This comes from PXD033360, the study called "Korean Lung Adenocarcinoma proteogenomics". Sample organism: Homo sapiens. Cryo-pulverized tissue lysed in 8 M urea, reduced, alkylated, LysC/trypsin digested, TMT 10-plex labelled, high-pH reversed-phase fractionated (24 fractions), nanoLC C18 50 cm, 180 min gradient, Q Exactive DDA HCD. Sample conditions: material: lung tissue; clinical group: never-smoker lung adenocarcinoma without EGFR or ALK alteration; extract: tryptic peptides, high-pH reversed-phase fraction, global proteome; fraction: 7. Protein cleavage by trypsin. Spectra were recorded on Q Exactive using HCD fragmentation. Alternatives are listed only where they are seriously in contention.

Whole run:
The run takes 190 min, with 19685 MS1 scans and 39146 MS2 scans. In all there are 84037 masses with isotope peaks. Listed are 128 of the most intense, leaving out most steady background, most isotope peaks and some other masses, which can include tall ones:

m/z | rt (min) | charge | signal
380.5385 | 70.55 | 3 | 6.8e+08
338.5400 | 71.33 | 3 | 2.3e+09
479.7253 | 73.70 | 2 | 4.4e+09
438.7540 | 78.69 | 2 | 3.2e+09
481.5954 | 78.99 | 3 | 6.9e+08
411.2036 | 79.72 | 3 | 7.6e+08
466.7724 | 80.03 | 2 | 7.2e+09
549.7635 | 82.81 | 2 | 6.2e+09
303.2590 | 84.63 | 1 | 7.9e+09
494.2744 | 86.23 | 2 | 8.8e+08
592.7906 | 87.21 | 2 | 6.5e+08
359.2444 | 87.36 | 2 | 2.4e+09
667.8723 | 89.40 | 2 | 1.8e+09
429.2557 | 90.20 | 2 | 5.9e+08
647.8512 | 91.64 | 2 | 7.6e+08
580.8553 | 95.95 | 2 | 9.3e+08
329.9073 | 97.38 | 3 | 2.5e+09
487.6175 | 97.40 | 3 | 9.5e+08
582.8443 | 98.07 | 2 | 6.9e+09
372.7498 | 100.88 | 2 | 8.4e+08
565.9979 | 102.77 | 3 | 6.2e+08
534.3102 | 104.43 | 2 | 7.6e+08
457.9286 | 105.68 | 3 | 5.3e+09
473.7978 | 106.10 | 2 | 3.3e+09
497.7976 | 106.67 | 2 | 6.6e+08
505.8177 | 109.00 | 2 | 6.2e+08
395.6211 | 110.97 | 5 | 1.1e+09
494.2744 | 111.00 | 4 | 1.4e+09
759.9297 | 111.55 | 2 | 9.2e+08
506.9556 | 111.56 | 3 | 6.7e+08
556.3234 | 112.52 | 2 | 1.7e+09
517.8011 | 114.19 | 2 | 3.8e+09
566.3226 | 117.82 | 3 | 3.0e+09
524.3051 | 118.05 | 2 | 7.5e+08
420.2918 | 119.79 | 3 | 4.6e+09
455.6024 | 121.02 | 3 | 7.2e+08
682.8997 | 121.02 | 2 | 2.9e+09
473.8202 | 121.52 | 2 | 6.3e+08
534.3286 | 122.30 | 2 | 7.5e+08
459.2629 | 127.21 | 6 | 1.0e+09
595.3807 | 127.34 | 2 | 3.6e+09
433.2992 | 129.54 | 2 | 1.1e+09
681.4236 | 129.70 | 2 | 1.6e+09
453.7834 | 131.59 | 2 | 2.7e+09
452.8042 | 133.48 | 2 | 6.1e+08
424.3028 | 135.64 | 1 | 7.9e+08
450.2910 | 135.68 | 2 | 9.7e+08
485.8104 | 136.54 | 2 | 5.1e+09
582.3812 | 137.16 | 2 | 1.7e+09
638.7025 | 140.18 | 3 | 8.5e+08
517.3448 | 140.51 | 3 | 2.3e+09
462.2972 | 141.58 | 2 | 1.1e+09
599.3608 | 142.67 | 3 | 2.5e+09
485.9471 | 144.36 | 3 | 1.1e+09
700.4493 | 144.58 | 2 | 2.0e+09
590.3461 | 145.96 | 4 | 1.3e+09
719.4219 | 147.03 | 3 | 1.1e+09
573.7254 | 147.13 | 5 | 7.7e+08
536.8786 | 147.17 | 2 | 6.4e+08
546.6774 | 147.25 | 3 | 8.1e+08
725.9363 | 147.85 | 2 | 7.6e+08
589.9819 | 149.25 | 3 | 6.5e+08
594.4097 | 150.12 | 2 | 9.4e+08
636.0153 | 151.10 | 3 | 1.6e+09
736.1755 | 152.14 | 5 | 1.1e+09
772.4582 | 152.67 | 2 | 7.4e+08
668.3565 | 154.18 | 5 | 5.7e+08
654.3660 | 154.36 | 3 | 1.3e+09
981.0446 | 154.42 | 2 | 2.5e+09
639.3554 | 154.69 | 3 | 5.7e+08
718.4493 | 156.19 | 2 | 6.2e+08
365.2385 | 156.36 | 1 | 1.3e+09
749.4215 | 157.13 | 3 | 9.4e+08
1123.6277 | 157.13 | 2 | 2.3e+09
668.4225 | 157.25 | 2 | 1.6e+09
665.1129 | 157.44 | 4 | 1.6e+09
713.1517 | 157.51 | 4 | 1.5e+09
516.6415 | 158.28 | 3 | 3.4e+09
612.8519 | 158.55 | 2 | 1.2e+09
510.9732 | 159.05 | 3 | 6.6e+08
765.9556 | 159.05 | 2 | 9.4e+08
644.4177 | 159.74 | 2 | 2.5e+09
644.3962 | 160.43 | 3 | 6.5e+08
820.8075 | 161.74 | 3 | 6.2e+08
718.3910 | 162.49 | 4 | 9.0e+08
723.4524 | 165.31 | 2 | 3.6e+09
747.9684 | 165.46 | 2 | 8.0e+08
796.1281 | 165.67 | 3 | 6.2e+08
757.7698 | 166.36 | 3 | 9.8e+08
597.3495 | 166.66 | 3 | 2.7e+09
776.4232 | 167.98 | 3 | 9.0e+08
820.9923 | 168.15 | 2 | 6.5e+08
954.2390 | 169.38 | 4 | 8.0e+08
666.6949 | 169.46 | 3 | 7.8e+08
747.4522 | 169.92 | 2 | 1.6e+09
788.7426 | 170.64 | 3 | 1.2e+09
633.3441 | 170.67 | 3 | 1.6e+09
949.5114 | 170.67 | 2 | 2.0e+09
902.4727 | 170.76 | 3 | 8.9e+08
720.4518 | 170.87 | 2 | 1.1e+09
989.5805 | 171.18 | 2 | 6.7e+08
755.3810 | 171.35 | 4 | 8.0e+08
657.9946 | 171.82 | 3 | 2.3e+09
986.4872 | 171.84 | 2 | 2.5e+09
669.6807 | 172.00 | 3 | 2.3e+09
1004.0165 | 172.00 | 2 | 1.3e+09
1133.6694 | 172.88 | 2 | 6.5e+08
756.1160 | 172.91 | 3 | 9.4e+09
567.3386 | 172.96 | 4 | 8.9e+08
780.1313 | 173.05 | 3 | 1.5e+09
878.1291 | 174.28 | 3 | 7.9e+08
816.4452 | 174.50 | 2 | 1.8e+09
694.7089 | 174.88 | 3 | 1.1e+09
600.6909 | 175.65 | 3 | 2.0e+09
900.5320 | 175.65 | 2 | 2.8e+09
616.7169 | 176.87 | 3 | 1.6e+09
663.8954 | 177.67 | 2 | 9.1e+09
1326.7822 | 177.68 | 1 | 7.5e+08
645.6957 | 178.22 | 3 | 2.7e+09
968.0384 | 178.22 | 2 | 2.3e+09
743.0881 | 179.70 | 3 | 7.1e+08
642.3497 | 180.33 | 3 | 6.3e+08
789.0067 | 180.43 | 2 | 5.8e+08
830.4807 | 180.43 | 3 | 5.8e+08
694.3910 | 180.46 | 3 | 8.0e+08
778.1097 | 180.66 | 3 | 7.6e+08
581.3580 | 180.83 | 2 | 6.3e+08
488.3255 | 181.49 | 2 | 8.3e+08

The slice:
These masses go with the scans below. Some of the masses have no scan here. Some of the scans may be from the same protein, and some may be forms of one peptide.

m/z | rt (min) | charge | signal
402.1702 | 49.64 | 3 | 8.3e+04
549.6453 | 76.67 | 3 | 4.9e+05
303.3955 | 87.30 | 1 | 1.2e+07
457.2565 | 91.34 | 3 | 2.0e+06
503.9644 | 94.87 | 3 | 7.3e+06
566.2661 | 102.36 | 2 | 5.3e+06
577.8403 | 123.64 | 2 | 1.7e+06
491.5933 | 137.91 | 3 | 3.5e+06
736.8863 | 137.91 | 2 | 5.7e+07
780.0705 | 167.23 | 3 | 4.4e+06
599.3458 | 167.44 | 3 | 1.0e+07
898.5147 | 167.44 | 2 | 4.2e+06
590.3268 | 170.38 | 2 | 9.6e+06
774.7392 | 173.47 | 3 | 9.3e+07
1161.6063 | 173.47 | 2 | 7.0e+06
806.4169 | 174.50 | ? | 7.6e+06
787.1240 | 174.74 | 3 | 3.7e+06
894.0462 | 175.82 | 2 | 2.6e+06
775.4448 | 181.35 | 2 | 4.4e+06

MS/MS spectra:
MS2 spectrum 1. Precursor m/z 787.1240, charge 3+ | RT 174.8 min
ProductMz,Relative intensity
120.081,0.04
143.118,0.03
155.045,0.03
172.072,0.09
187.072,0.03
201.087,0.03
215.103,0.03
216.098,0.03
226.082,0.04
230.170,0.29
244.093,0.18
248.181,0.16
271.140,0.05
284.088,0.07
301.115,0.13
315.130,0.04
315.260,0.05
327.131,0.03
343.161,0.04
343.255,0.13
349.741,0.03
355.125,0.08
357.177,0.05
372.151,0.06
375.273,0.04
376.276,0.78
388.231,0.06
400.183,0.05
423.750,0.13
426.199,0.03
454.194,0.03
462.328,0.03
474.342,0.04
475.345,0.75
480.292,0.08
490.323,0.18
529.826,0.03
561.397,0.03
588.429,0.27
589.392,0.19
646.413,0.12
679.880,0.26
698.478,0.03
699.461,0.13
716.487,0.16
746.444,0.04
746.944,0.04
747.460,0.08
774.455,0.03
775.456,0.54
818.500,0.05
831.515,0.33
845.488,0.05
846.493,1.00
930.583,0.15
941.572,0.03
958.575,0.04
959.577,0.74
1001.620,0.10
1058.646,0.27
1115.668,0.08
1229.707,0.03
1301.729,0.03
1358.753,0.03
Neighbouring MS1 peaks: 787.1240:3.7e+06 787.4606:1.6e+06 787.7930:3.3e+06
Peak annotations: 376.276: y1 +K(tmt), 475.345: y2 +V, 588.429: y3 +L, 716.487: y4 +Q, 831.515: y5 +D, 930.583: y6 +V, 1001.620: y7 +A, 1301.729: y10 +GNE, 343.255: b1 +(tmt)-L, 490.323: b2 +F, 589.392: b3 +V, 646.413: b4 +G, 775.456: b5 +E, 846.493: b6 +A, 959.577: b7 +L, 1058.646: b8 +V, 1115.668: b9 +G, 1229.707: b10 +N, 1358.753: b11 +E, 698.478: y4-H2O, 699.461: y4-NH3, 941.572: b7-H2O, 315.260: a1, 462.328: a2, 561.397: a3, 747.460: a5, 818.500: a6, 172.072: GN internal, 187.072: GE internal, 201.087: EA internal, 215.103: VD internal, 216.098: NE-CO internal, 226.082: NE-H2O internal, 244.093: NE internal, 271.140: VGN internal, 301.115: GNE internal, 315.130: NEA internal, 343.161: VDQ internal, 357.177: DQL internal, 372.151: GNEA internal, 400.183: VGNE internal, 120.081: imm F, 230.170: cleaved tag
Call: (tmt)-LFVGEALVGNEAVDQLVK(tmt) [secure, 99%]
From: Signal recognition particle receptor subunit alpha (SRPRA, P08240)

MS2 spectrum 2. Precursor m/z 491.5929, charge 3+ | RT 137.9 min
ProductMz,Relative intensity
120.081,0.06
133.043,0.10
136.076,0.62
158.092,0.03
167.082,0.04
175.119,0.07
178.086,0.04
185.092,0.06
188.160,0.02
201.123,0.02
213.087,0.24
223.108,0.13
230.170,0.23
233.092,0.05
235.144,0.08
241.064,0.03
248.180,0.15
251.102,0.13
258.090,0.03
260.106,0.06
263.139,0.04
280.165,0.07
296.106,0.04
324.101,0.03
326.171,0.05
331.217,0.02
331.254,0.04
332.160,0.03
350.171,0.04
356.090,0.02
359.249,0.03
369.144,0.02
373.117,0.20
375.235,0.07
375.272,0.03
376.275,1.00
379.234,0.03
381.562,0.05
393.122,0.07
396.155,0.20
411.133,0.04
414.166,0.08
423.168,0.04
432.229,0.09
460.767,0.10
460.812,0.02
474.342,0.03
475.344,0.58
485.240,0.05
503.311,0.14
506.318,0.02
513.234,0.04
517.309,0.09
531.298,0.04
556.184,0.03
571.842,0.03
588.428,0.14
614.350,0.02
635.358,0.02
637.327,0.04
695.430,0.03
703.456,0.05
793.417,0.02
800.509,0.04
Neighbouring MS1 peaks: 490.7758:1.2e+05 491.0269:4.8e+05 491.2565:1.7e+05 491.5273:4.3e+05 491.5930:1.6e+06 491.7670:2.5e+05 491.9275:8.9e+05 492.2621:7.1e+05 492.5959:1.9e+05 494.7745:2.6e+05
Peak annotations: 376.275: y1 +K(tmt), 475.344: y2 +V, 588.428: y3 +L, 703.456: y4 +D, 800.509: y5 +P, 251.102: b2 +YS, 414.166: b3 +Y, 513.234: b4 +V, 359.249: y1-NH3, 233.092: b2-H2O, 396.155: b3-H2O, 223.108: a2, 485.240: a4, 185.092: PD-CO internal, 213.087: PD internal, 235.144: YV-CO internal, 258.090: C(cam)P internal, 260.106: VC(cam) internal, 263.139: YV internal, 326.171: PDL internal, 332.160: SYV-H2O internal, 350.171: SYV internal, 373.117: C(cam)PD internal, 423.168: YVC(cam) internal, 133.043: imm C(cam), 136.076: imm Y, 230.170: cleaved tag
Call: YSYVC(cam)PDLVK(tmt) [secure, 99%]
From: Actin-related protein 3 (ACTR3, P61158)

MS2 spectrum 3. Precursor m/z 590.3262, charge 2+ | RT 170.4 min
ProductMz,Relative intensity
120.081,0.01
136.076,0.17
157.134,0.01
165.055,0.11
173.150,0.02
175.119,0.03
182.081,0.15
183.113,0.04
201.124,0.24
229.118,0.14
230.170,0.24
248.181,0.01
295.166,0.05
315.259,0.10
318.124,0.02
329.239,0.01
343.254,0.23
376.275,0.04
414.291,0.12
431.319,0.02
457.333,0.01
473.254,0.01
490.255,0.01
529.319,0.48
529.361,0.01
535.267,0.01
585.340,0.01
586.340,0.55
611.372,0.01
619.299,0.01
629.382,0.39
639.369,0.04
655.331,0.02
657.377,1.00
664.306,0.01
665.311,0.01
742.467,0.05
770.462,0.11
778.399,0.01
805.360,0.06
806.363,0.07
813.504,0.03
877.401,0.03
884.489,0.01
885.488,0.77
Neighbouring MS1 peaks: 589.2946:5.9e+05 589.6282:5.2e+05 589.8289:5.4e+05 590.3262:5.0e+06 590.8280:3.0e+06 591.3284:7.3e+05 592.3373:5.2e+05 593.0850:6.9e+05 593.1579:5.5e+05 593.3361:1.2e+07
Peak annotations: 182.081: y1 +Y, 295.166: y2 +L, 343.254: b1 +(tmt)-L, 414.291: b2 +A, 529.319: b3 +D, 586.340: b4 +G, 657.377: b5 +A, 770.462: b6 +I, 885.488: b7 +D, 639.369: b5-H2O, 315.259: a1, 629.382: a5, 742.467: a6, 201.124: ID-CO internal, 229.118: ID internal, 136.076: imm Y, 230.170: cleaved tag
Call: (tmt)-LADGAIDLY [secure, 99%]
From: Very long-chain specific acyl-CoA dehydrogenase, mitochondrial (ACADVL, P49748)

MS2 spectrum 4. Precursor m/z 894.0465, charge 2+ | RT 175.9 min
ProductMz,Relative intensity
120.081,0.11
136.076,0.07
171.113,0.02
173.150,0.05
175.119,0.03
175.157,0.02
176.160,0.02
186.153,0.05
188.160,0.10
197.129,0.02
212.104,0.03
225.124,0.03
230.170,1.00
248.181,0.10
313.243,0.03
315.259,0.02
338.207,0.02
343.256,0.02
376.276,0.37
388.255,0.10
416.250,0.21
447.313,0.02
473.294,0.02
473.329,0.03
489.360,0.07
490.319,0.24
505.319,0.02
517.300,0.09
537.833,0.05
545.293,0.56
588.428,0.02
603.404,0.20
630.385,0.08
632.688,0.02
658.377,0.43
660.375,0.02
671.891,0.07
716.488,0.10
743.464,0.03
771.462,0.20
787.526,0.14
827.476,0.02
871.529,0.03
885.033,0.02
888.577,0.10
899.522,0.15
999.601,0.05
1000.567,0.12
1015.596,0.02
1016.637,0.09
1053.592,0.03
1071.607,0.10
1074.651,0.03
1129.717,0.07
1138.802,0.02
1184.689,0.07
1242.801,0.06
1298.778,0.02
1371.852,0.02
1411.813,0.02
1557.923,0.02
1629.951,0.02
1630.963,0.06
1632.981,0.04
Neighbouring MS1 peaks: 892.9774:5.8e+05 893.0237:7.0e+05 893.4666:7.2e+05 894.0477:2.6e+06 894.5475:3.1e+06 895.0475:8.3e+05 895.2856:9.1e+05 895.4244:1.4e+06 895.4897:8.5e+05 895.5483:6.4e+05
Peak annotations: 376.276: y1 +K(tmt), 490.319: y2 +N, 603.404: y3 +L, 716.488: y4 +L, 787.526: y5 +A, 888.577: y6 +T, 1016.637: y7 +Q, 1129.717: y8 +I, 1242.801: y9 +L, 1371.852: y10 +E, 416.250: b1 +(tmt)-W, 545.293: b2 +E, 658.377: b3 +L, 771.462: b4 +I, 899.522: b5 +Q, 1000.567: b6 +T, 1071.607: b7 +A, 1184.689: b8 +L, 1411.813: b10 +LN, 473.294: y2-NH3, 999.601: y7-NH3, 1053.592: b7-H2O, 388.255: a1, 517.300: a2, 630.385: a3, 743.464: a4, 871.529: a5, 885.033: p-H2O²⁺, 230.170: cleaved tag
Call: (tmt)-WELIQTALLNK(tmt) [secure, 99%]
From: Poly(ADP-ribose) glycohydrolase (PARG, Q86W56)

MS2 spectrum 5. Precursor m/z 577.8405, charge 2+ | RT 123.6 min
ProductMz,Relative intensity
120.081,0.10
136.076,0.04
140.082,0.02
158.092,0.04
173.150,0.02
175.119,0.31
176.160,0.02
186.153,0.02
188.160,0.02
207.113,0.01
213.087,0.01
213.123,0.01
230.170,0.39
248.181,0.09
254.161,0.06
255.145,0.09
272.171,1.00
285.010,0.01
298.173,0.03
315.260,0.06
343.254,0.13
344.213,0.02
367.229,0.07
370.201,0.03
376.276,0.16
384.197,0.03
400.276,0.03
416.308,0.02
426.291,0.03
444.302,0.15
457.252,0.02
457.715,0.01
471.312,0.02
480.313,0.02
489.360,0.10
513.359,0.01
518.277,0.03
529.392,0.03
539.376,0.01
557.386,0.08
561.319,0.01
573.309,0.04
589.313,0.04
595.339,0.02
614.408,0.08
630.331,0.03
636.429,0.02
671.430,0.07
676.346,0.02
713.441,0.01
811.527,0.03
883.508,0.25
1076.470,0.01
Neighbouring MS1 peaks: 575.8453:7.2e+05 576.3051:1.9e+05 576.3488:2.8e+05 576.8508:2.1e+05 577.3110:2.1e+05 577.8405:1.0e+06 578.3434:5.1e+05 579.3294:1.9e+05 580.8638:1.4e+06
Peak annotations: 175.119: y1 +R, 272.171: y2 +P, 343.254: b1 +(tmt)-L, 444.302: b2 +T, 557.386: b3 +L, 614.408: b4 +G, 671.430: b5 +G, 883.508: b7 +PD, 158.092: y1-NH3, 254.161: y2-H2O, 255.145: y2-NH3, 426.291: b2-H2O, 539.376: b3-H2O, 315.260: a1, 416.308: a2, 529.392: a3, 213.087: PD internal, 230.170: cleaved tag
Call: (tmt)-LTLGGPDPR [secure, 99%]
From: Meteorin (METRN, Q9UJH8)

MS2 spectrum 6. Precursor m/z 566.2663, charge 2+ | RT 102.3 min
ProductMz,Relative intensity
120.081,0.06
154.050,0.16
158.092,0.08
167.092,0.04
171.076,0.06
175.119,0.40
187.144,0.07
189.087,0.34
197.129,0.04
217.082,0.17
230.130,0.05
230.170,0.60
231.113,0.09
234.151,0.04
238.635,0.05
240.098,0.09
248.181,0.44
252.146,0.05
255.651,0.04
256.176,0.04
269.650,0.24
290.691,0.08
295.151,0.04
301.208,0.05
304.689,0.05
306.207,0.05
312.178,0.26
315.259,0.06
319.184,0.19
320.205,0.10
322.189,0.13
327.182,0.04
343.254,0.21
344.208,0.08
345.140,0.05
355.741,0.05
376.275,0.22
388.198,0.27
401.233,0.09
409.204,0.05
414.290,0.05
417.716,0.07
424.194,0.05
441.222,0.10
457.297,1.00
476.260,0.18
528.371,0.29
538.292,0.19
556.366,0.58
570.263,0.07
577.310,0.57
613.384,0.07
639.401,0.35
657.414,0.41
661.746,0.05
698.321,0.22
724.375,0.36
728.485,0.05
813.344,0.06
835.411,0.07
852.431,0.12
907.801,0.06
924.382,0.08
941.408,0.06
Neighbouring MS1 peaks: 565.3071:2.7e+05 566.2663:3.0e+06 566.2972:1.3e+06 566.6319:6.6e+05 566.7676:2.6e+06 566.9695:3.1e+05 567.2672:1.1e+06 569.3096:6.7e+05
Peak annotations: no ion series assigned
Call: none found
Seems to contain ions of: (tmt)-LNVTVQDQEEHR, 3+, precursor 566.30. Ions: 175.119: y1, 312.178: y2, 441.222: y3, 457.297: b2, 556.366: b3, 570.263: y4, 657.414: b4, 698.321: y5, 813.344: y6, 941.408: y7

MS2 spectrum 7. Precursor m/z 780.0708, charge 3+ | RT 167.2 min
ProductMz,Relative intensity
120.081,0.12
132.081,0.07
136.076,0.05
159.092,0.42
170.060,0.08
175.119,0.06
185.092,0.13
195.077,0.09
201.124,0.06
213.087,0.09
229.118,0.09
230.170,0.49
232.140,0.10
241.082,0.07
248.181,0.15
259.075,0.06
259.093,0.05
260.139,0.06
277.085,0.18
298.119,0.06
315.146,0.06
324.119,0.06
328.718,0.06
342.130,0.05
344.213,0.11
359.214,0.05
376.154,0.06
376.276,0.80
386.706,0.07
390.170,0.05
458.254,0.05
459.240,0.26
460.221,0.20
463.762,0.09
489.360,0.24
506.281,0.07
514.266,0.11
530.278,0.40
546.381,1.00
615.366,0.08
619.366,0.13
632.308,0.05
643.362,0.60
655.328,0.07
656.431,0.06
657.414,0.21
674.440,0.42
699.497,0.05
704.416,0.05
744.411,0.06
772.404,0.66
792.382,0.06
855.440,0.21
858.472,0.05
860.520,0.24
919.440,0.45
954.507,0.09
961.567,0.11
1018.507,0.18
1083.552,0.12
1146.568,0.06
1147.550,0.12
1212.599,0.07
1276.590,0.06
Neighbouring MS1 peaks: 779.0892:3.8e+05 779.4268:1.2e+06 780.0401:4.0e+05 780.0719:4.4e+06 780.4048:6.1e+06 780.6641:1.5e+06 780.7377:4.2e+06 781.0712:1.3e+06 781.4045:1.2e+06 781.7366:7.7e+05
Peak annotations: 376.276: y1 +K(tmt), 489.360: y2 +L, 546.381: y3 +G, 674.440: y4 +Q, 860.520: y5 +W, 961.567: y6 +T, 344.213: b1 +(tmt)-N, 459.240: b2 +D, 530.278: b3 +A, 643.362: b4 +L, 772.404: b5 +E, 919.440: b6 +M(ox), 1018.507: b7 +V, 1147.550: b8 +E, 1276.590: b9 +E, 656.431: y4-H2O, 657.414: y4-NH3, 855.440: b6-CH4SO, 954.507: b7-CH4SO, 1083.552: b8-CH4SO, 1212.599: b9-CH4SO, 615.366: a4, 744.411: a5, 201.124: VE-CO internal, 229.118: VE internal, 241.082: EE-H2O internal, 259.075: EM(ox)-H2O internal, 259.093: EE internal, 277.085: EM(ox) internal, 315.146: WQ internal, 376.154: EM(ox)V internal, 390.170: LEM(ox) internal, 159.092: imm W, 230.170: cleaved tag
Call: (tmt)-NDALEM(ox)VEETTWQGLK(tmt) [secure, 99%]
From: Very long-chain specific acyl-CoA dehydrogenase, mitochondrial (ACADVL, P49748)

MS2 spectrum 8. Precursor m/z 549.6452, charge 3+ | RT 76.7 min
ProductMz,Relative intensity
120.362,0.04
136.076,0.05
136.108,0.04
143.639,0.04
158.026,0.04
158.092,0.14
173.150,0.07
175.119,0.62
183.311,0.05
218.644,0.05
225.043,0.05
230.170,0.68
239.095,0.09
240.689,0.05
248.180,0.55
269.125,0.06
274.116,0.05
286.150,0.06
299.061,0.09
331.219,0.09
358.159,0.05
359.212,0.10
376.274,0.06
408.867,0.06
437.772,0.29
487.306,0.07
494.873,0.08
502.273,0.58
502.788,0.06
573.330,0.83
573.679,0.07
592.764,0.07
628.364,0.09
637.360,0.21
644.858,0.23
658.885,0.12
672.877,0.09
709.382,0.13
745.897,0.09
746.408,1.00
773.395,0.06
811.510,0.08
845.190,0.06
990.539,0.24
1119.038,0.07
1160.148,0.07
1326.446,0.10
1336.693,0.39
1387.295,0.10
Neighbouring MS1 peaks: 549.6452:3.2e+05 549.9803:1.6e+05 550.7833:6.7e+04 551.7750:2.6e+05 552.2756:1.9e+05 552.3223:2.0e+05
Peak annotations: 175.119: y1 +R, 502.273: y4 +QAQ, 773.395: y7 +VGD, 644.858: y10²⁺ +SAK(tmt), 359.212: b1 +(tmt)-E, 437.772: b4²⁺ +SAK(tmt), 487.306: b5²⁺ +V, 573.330: b7²⁺ +GD, 637.360: b8²⁺ +Q, 672.877: b9²⁺ +A, 158.092: y1-NH3, 286.150: y2-NH3, 331.219: a1, 230.170: cleaved tag
Call: (tmt)-ESAK(tmt)VGDQAQR [secure, 99%]
From: Actin-related protein 3 (ACTR3, P61158)

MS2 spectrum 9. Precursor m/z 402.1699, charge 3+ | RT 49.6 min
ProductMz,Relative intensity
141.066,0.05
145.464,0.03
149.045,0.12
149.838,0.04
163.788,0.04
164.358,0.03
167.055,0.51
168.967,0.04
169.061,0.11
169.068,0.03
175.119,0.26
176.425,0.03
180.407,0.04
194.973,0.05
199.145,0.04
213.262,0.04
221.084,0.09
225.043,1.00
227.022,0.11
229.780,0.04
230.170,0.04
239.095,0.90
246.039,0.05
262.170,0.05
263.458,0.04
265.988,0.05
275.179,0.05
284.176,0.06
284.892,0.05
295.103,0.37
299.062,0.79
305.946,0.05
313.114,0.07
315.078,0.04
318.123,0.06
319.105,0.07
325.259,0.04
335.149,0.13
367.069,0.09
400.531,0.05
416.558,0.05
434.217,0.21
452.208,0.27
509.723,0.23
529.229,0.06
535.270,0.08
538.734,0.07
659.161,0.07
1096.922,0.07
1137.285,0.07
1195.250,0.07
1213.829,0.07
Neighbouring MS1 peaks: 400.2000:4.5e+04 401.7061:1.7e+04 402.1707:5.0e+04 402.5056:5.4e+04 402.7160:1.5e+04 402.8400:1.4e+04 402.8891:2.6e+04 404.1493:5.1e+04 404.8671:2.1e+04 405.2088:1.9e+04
Peak annotations: no ion series assigned
Call: not identified

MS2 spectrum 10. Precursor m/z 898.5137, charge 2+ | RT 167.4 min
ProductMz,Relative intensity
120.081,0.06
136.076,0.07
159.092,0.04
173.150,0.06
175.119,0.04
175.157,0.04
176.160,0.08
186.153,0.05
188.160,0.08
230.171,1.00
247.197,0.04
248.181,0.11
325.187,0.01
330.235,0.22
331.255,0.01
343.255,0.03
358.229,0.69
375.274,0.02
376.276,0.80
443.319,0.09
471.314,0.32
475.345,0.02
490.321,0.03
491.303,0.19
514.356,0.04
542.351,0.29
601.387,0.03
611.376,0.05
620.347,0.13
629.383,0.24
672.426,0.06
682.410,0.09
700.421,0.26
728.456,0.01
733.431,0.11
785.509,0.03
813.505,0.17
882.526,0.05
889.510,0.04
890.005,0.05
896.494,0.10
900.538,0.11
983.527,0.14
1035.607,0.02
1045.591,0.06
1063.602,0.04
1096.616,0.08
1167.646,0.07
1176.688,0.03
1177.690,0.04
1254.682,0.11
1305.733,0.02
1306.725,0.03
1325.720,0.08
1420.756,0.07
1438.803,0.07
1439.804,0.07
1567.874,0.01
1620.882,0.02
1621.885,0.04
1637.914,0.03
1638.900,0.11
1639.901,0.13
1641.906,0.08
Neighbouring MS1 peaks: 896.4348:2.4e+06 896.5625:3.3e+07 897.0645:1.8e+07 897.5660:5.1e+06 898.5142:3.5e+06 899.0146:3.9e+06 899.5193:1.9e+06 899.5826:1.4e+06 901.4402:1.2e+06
Peak annotations: 376.276: y1 +K(tmt), 491.303: y2 +D, 620.347: y3 +E, 733.431: y4 +L, 896.494: y5 +Y, 983.527: y6 +S, 1096.616: y7 +L, 1167.646: y8 +A, 1254.682: y9 +S, 1325.720: y10 +A, 1438.803: y11 +L, 358.229: b1 +(tmt)-Q, 471.314: b2 +L, 542.351: b3 +A, 629.383: b4 +S, 700.421: b5 +A, 813.505: b6 +L, 900.538: b7 +S, 1063.602: b8 +Y, 1176.688: b9 +L, 1305.733: b10 +E, 1420.756: b11 +D, 611.376: b4-H2O, 682.410: b5-H2O, 882.526: b7-H2O, 1045.591: b8-H2O, 330.235: a1, 443.319: a2, 514.356: a3, 601.387: a4, 672.426: a5, 785.509: a6, 1035.607: a8, 889.510: p-H2O²⁺, 890.005: p-NH3²⁺, 136.076: imm Y, 230.171: cleaved tag, 1177.690: b9+i, 1439.804: y11+i
Call: (tmt)-QLASALSYLEDK(tmt) [secure, 99%]
From: Tyrosine-protein kinase JAK1 (JAK1, P23458)

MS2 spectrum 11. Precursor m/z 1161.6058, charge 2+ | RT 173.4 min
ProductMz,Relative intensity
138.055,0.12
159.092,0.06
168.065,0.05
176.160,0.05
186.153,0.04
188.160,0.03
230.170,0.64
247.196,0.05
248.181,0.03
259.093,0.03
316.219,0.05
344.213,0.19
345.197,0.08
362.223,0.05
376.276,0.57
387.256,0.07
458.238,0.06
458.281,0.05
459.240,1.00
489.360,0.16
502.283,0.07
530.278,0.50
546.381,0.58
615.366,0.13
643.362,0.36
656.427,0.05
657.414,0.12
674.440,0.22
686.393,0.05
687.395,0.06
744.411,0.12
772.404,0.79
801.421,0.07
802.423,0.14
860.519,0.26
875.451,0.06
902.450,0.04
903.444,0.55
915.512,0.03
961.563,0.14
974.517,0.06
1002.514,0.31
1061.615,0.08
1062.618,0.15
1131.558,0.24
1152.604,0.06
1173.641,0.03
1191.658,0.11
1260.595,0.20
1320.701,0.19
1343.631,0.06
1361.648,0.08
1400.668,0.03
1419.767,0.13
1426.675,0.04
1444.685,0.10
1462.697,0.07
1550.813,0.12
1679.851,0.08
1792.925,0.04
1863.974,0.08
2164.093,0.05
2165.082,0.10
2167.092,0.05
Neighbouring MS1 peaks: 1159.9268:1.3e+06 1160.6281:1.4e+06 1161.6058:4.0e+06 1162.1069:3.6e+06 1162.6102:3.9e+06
Compared with scan 7, this peptide measures about 15.99 Da lighter. The peaks in common include scan 7's b4, b5, y1, y2, y3, y4, y5 and y6. Moved by the same mass: that scan's b6 to 903.444, b7 to 1002.514, b8 to 1131.558, b9 to 1260.595.
Peak annotations: 376.276: y1 +K(tmt), 489.360: y2 +L, 546.381: y3 +G, 674.440: y4 +Q, 860.519: y5 +W, 961.563: y6 +T, 1062.618: y7 +T, 1191.658: y8 +E, 1320.701: y9 +E, 1419.767: y10 +V, 1550.813: y11 +M, 1679.851: y12 +E, 1792.925: y13 +L, 1863.974: y14 +A, 344.213: b1 +(tmt)-N, 459.240: b2 +D, 530.278: b3 +A, 643.362: b4 +L, 772.404: b5 +E, 903.444: b6 +M, 1002.514: b7 +V, 1131.558: b8 +E, 1260.595: b9 +E, 1361.648: b10 +T, 1462.697: b11 +T, 656.427: y4-H2O, 657.414: y4-NH3, 1173.641: y8-H2O, 1343.631: b10-H2O, 1444.685: b11-H2O, 316.219: a1, 502.283: a3, 615.366: a4, 744.411: a5, 875.451: a6, 974.517: a7, 1152.604: p-H2O²⁺, 259.093: EE internal, 159.092: imm W, 230.170: cleaved tag
Call: (tmt)-NDALEMVEETTWQGLK(tmt) [secure, 99%]
From: Very long-chain specific acyl-CoA dehydrogenase, mitochondrial (ACADVL, P49748)

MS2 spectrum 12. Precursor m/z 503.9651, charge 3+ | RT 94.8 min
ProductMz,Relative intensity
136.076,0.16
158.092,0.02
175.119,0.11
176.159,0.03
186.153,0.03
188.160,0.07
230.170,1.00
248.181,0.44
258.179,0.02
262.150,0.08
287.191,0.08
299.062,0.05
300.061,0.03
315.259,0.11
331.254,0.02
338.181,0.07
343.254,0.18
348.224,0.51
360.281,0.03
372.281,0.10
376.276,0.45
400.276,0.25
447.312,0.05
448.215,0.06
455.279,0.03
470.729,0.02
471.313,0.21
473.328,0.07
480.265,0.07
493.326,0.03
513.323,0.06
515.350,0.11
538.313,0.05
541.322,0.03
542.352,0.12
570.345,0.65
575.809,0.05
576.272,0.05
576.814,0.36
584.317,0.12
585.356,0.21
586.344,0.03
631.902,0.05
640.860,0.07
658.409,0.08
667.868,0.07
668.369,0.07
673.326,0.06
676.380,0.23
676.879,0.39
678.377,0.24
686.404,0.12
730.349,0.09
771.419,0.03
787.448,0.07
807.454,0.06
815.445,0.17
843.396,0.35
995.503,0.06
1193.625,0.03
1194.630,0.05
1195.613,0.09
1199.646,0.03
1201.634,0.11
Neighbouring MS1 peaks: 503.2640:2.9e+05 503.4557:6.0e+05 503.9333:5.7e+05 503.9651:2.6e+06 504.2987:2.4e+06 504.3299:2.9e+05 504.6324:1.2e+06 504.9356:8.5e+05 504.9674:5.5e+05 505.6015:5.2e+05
Peak annotations: 376.276: y1 +K(tmt), 348.224: y3²⁺ +YR, 584.317: y7²⁺, 343.254: b1 +(tmt)-L, 471.313: b2 +Q, 585.356: b3 +N, 686.404: b4 +T, 815.445: b5 +E, 515.350: y2-NH3, 258.179: y2-NH3²⁺, 807.454: y4-NH3, 575.809: y7-NH3²⁺, 315.259: a1, 658.409: a4, 787.448: a5, 136.076: imm Y, 230.170: cleaved tag
Call: (tmt)-LQNTEYRK(tmt) [secure, 99%]
From: 2-5A-dependent ribonuclease (RNASEL, Q05823)

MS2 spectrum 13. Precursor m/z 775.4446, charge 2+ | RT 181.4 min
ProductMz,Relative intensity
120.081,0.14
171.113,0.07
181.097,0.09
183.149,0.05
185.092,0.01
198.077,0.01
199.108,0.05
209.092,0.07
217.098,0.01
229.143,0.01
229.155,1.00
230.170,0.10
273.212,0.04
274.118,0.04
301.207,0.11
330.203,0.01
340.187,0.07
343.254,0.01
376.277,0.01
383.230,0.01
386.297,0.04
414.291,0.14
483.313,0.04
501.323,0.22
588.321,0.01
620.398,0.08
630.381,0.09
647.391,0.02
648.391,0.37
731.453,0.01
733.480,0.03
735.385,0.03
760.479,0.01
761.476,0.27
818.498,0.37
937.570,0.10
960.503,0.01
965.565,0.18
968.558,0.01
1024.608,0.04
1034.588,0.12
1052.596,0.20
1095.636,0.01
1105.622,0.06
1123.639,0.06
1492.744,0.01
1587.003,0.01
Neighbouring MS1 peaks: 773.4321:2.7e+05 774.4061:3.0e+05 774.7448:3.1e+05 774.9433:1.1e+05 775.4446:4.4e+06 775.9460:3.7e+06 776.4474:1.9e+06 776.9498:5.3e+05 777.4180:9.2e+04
Peak annotations: 229.155: y2 +PI, 330.203: y3 +T, 301.207: b1 +(tmt)-A, 414.291: b2 +L, 501.323: b3 +S, 648.391: b4 +F, 761.476: b5 +L, 818.498: b6 +G, 965.565: b7 +F, 1052.596: b8 +S, 1123.639: b9 +A, 483.313: b3-H2O, 630.381: b4-H2O, 1034.588: b8-H2O, 1105.622: b9-H2O, 273.212: a1, 386.297: a2, 620.398: a4, 733.480: a5, 937.570: a7, 1024.608: a8, 1095.636: a9, 171.113: LG internal, 181.097: PT-H2O internal, 199.108: PT internal, 120.081: imm F, 230.170: cleaved tag
Call: (tmt)-ALSFLGFSAPTPI [secure, 99%]
From: ATP-dependent RNA helicase DDX24 (DDX24, Q9GZR7)

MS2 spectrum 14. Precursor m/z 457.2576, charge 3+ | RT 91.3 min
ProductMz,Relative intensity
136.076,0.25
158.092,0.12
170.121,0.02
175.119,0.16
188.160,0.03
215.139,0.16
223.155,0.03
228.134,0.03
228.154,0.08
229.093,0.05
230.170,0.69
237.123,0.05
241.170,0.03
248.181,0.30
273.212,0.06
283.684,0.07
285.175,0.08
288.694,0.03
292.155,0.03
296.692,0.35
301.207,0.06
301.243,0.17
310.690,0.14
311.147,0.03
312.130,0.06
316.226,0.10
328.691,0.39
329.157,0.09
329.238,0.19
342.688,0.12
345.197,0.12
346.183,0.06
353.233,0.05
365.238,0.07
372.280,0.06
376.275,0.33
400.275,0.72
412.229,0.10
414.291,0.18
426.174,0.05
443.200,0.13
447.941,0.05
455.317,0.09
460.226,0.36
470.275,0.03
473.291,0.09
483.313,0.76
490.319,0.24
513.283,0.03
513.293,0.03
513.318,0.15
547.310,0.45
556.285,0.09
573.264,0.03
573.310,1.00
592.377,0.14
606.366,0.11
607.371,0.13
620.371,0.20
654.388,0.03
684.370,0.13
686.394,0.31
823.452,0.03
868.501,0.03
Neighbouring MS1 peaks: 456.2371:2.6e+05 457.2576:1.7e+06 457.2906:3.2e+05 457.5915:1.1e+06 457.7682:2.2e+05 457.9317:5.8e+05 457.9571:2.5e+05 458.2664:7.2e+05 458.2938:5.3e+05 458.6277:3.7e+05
Peak annotations: 175.119: y1 +R, 346.183: y3 +NG, 460.226: y4 +N, 573.310: y5 +L, 686.394: y6 +I, 823.452: y7 +H, 412.229: y7²⁺, 329.238: b1 +(tmt)-V, 400.275: b2 +A, 547.310: b3 +M(ox), 684.370: b4 +H, 342.688: b4²⁺, 158.092: y1-NH3, 329.157: y3-NH3, 443.200: y4-NH3, 556.285: y5-NH3, 483.313: b3-CH4SO, 620.371: b4-CH4SO, 301.243: a1, 372.280: a2, 228.134: LN internal, 229.093: NN internal, 230.170: cleaved tag
Call: (tmt)-VAM(ox)HILNNGR [secure, 99%]
From: Very long-chain specific acyl-CoA dehydrogenase, mitochondrial (ACADVL, P49748)

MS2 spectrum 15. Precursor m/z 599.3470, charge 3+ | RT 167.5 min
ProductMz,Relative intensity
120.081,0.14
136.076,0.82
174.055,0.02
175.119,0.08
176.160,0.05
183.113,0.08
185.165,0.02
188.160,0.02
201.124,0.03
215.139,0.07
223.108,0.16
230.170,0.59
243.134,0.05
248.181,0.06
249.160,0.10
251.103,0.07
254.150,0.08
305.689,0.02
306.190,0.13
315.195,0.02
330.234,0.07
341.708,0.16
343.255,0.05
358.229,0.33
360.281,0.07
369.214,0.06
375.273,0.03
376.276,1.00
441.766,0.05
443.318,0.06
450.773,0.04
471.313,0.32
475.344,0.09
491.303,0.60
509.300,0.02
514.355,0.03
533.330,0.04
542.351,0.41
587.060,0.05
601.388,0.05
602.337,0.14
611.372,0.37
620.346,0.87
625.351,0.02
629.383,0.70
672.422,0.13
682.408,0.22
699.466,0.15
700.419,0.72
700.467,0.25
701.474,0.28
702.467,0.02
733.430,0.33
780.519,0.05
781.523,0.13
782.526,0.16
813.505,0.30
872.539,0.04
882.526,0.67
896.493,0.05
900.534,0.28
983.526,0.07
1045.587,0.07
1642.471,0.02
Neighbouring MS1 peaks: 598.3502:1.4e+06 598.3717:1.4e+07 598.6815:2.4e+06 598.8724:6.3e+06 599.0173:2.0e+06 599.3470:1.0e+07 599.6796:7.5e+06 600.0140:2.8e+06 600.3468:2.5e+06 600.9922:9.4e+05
Same neutral mass as scan 10, in a different charge state and at about the same time. Recurring here: that scan's b6, b7, y1, y2, y3, y4, y5 and y6.
Peak annotations: 376.276: y1 +K(tmt), 491.303: y2 +D, 620.346: y3 +E, 733.430: y4 +L, 896.493: y5 +Y, 983.526: y6 +S, 358.229: b1 +(tmt)-Q, 471.313: b2 +L, 542.351: b3 +A, 629.383: b4 +S, 700.419: b5 +A, 813.505: b6 +L, 900.534: b7 +S, 602.337: y3-H2O, 611.372: b4-H2O, 682.408: b5-H2O, 882.526: b7-H2O, 1045.587: b8-H2O, 330.234: a1, 443.318: a2, 514.355: a3, 601.388: a4, 672.422: a5, 872.539: a7, 183.113: LS-H2O internal, 201.124: LS internal, 215.139: LE-CO internal, 223.108: SY-CO internal, 243.134: LE internal, 251.103: SY internal, 136.076: imm Y, 230.170: cleaved tag
Call: (tmt)-QLASALSYLEDK(tmt) [secure, 99%]
From: Tyrosine-protein kinase JAK1 (JAK1, P23458)

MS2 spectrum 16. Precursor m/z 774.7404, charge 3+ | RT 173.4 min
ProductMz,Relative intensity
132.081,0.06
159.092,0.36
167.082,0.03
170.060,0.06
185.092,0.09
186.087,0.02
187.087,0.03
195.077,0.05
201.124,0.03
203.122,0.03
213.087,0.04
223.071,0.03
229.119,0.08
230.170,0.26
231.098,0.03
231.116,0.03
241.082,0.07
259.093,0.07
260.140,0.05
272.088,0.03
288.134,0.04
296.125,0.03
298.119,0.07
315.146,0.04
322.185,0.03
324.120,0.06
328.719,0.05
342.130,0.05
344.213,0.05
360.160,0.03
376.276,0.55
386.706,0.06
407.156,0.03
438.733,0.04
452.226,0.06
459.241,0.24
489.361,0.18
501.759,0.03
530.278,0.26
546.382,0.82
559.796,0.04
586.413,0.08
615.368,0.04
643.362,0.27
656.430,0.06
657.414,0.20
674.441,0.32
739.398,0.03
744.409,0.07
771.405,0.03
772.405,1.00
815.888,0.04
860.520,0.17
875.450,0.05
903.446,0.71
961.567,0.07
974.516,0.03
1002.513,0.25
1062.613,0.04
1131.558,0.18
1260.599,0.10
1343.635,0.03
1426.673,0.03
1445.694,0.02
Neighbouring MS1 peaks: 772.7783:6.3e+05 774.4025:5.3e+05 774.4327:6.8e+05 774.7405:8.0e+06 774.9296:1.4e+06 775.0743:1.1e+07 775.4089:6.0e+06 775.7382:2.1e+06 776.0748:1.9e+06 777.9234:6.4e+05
The same neutral mass as scan 11, in a different charge state and at about the same time. The peaks in common include that scan's b9, y1, y2, y3, y4, y5, y6 and y7.
Peak annotations: 376.276: y1 +K(tmt), 489.361: y2 +L, 546.382: y3 +G, 674.441: y4 +Q, 860.520: y5 +W, 961.567: y6 +T, 1062.613: y7 +T, 344.213: b1 +(tmt)-N, 459.241: b2 +D, 530.278: b3 +A, 643.362: b4 +L, 772.405: b5 +E, 903.446: b6 +M, 1002.513: b7 +V, 1131.558: b8 +E, 1260.599: b9 +E, 656.430: y4-H2O, 657.414: y4-NH3, 1343.635: b10-H2O, 615.368: a4, 744.409: a5, 875.450: a6, 974.516: a7, 186.087: QG internal, 201.124: VE-CO internal, 203.122: MV-CO internal, 213.087: ET-H2O internal, 229.119: VE internal, 231.098: ET internal, 231.116: MV internal, 241.082: EE-H2O internal, 259.093: EE internal, 260.140: TW-CO internal, 288.134: TW internal, 315.146: WQ internal, 360.160: EMV internal, 159.092: imm W, 230.170: cleaved tag
Call: (tmt)-NDALEMVEETTWQGLK(tmt) [secure, 99%]
From: Very long-chain specific acyl-CoA dehydrogenase, mitochondrial (ACADVL, P49748)

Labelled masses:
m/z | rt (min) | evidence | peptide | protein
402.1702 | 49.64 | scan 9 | no label | -
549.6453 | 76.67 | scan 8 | (tmt)-ESAK(tmt)VGDQAQR | ACTR3
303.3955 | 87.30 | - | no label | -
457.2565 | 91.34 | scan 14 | (tmt)-VAM(ox)HILNNGR | ACADVL
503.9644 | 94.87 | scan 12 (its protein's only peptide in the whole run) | (tmt)-LQNTEYRK(tmt) | RNASEL (rests on one peptide)
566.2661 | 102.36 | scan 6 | no label | -
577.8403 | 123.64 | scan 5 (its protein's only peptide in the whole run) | (tmt)-LTLGGPDPR | METRN (rests on one peptide)
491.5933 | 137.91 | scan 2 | YSYVC(cam)PDLVK(tmt) | ACTR3
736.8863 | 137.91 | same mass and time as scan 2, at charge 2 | YSYVC(cam)PDLVK(tmt) | ACTR3
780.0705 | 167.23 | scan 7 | (tmt)-NDALEM(ox)VEETTWQGLK(tmt) | ACADVL
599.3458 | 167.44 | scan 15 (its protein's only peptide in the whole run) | (tmt)-QLASALSYLEDK(tmt) | JAK1 (rests on one peptide)
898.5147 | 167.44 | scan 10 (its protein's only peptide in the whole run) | (tmt)-QLASALSYLEDK(tmt) | JAK1 (rests on one peptide)
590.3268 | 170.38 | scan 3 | (tmt)-LADGAIDLY | ACADVL
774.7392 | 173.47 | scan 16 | (tmt)-NDALEMVEETTWQGLK(tmt) | ACADVL
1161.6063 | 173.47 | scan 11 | (tmt)-NDALEMVEETTWQGLK(tmt) | ACADVL
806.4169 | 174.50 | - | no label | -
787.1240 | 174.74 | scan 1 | (tmt)-LFVGEALVGNEAVDQLVK(tmt) | SRPRA
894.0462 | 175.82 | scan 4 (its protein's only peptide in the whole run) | (tmt)-WELIQTALLNK(tmt) | PARG (rests on one peptide)
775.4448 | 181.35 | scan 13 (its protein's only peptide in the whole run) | (tmt)-ALSFLGFSAPTPI | DDX24 (rests on one peptide)

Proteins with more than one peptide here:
- Scans 2 and 8: 2 peptides of Actin-related protein 3 (ACTR3, P61158). These scans cover residues 39-49 and 231-240 of its 418 residues.
- Scans 3, 7, 11, 14 and 16: 3 peptides of Very long-chain specific acyl-CoA dehydrogenase, mitochondrial (ACADVL, P49748). These scans cover residues 122-137, 332-341 and 568-576 of its 655 residues.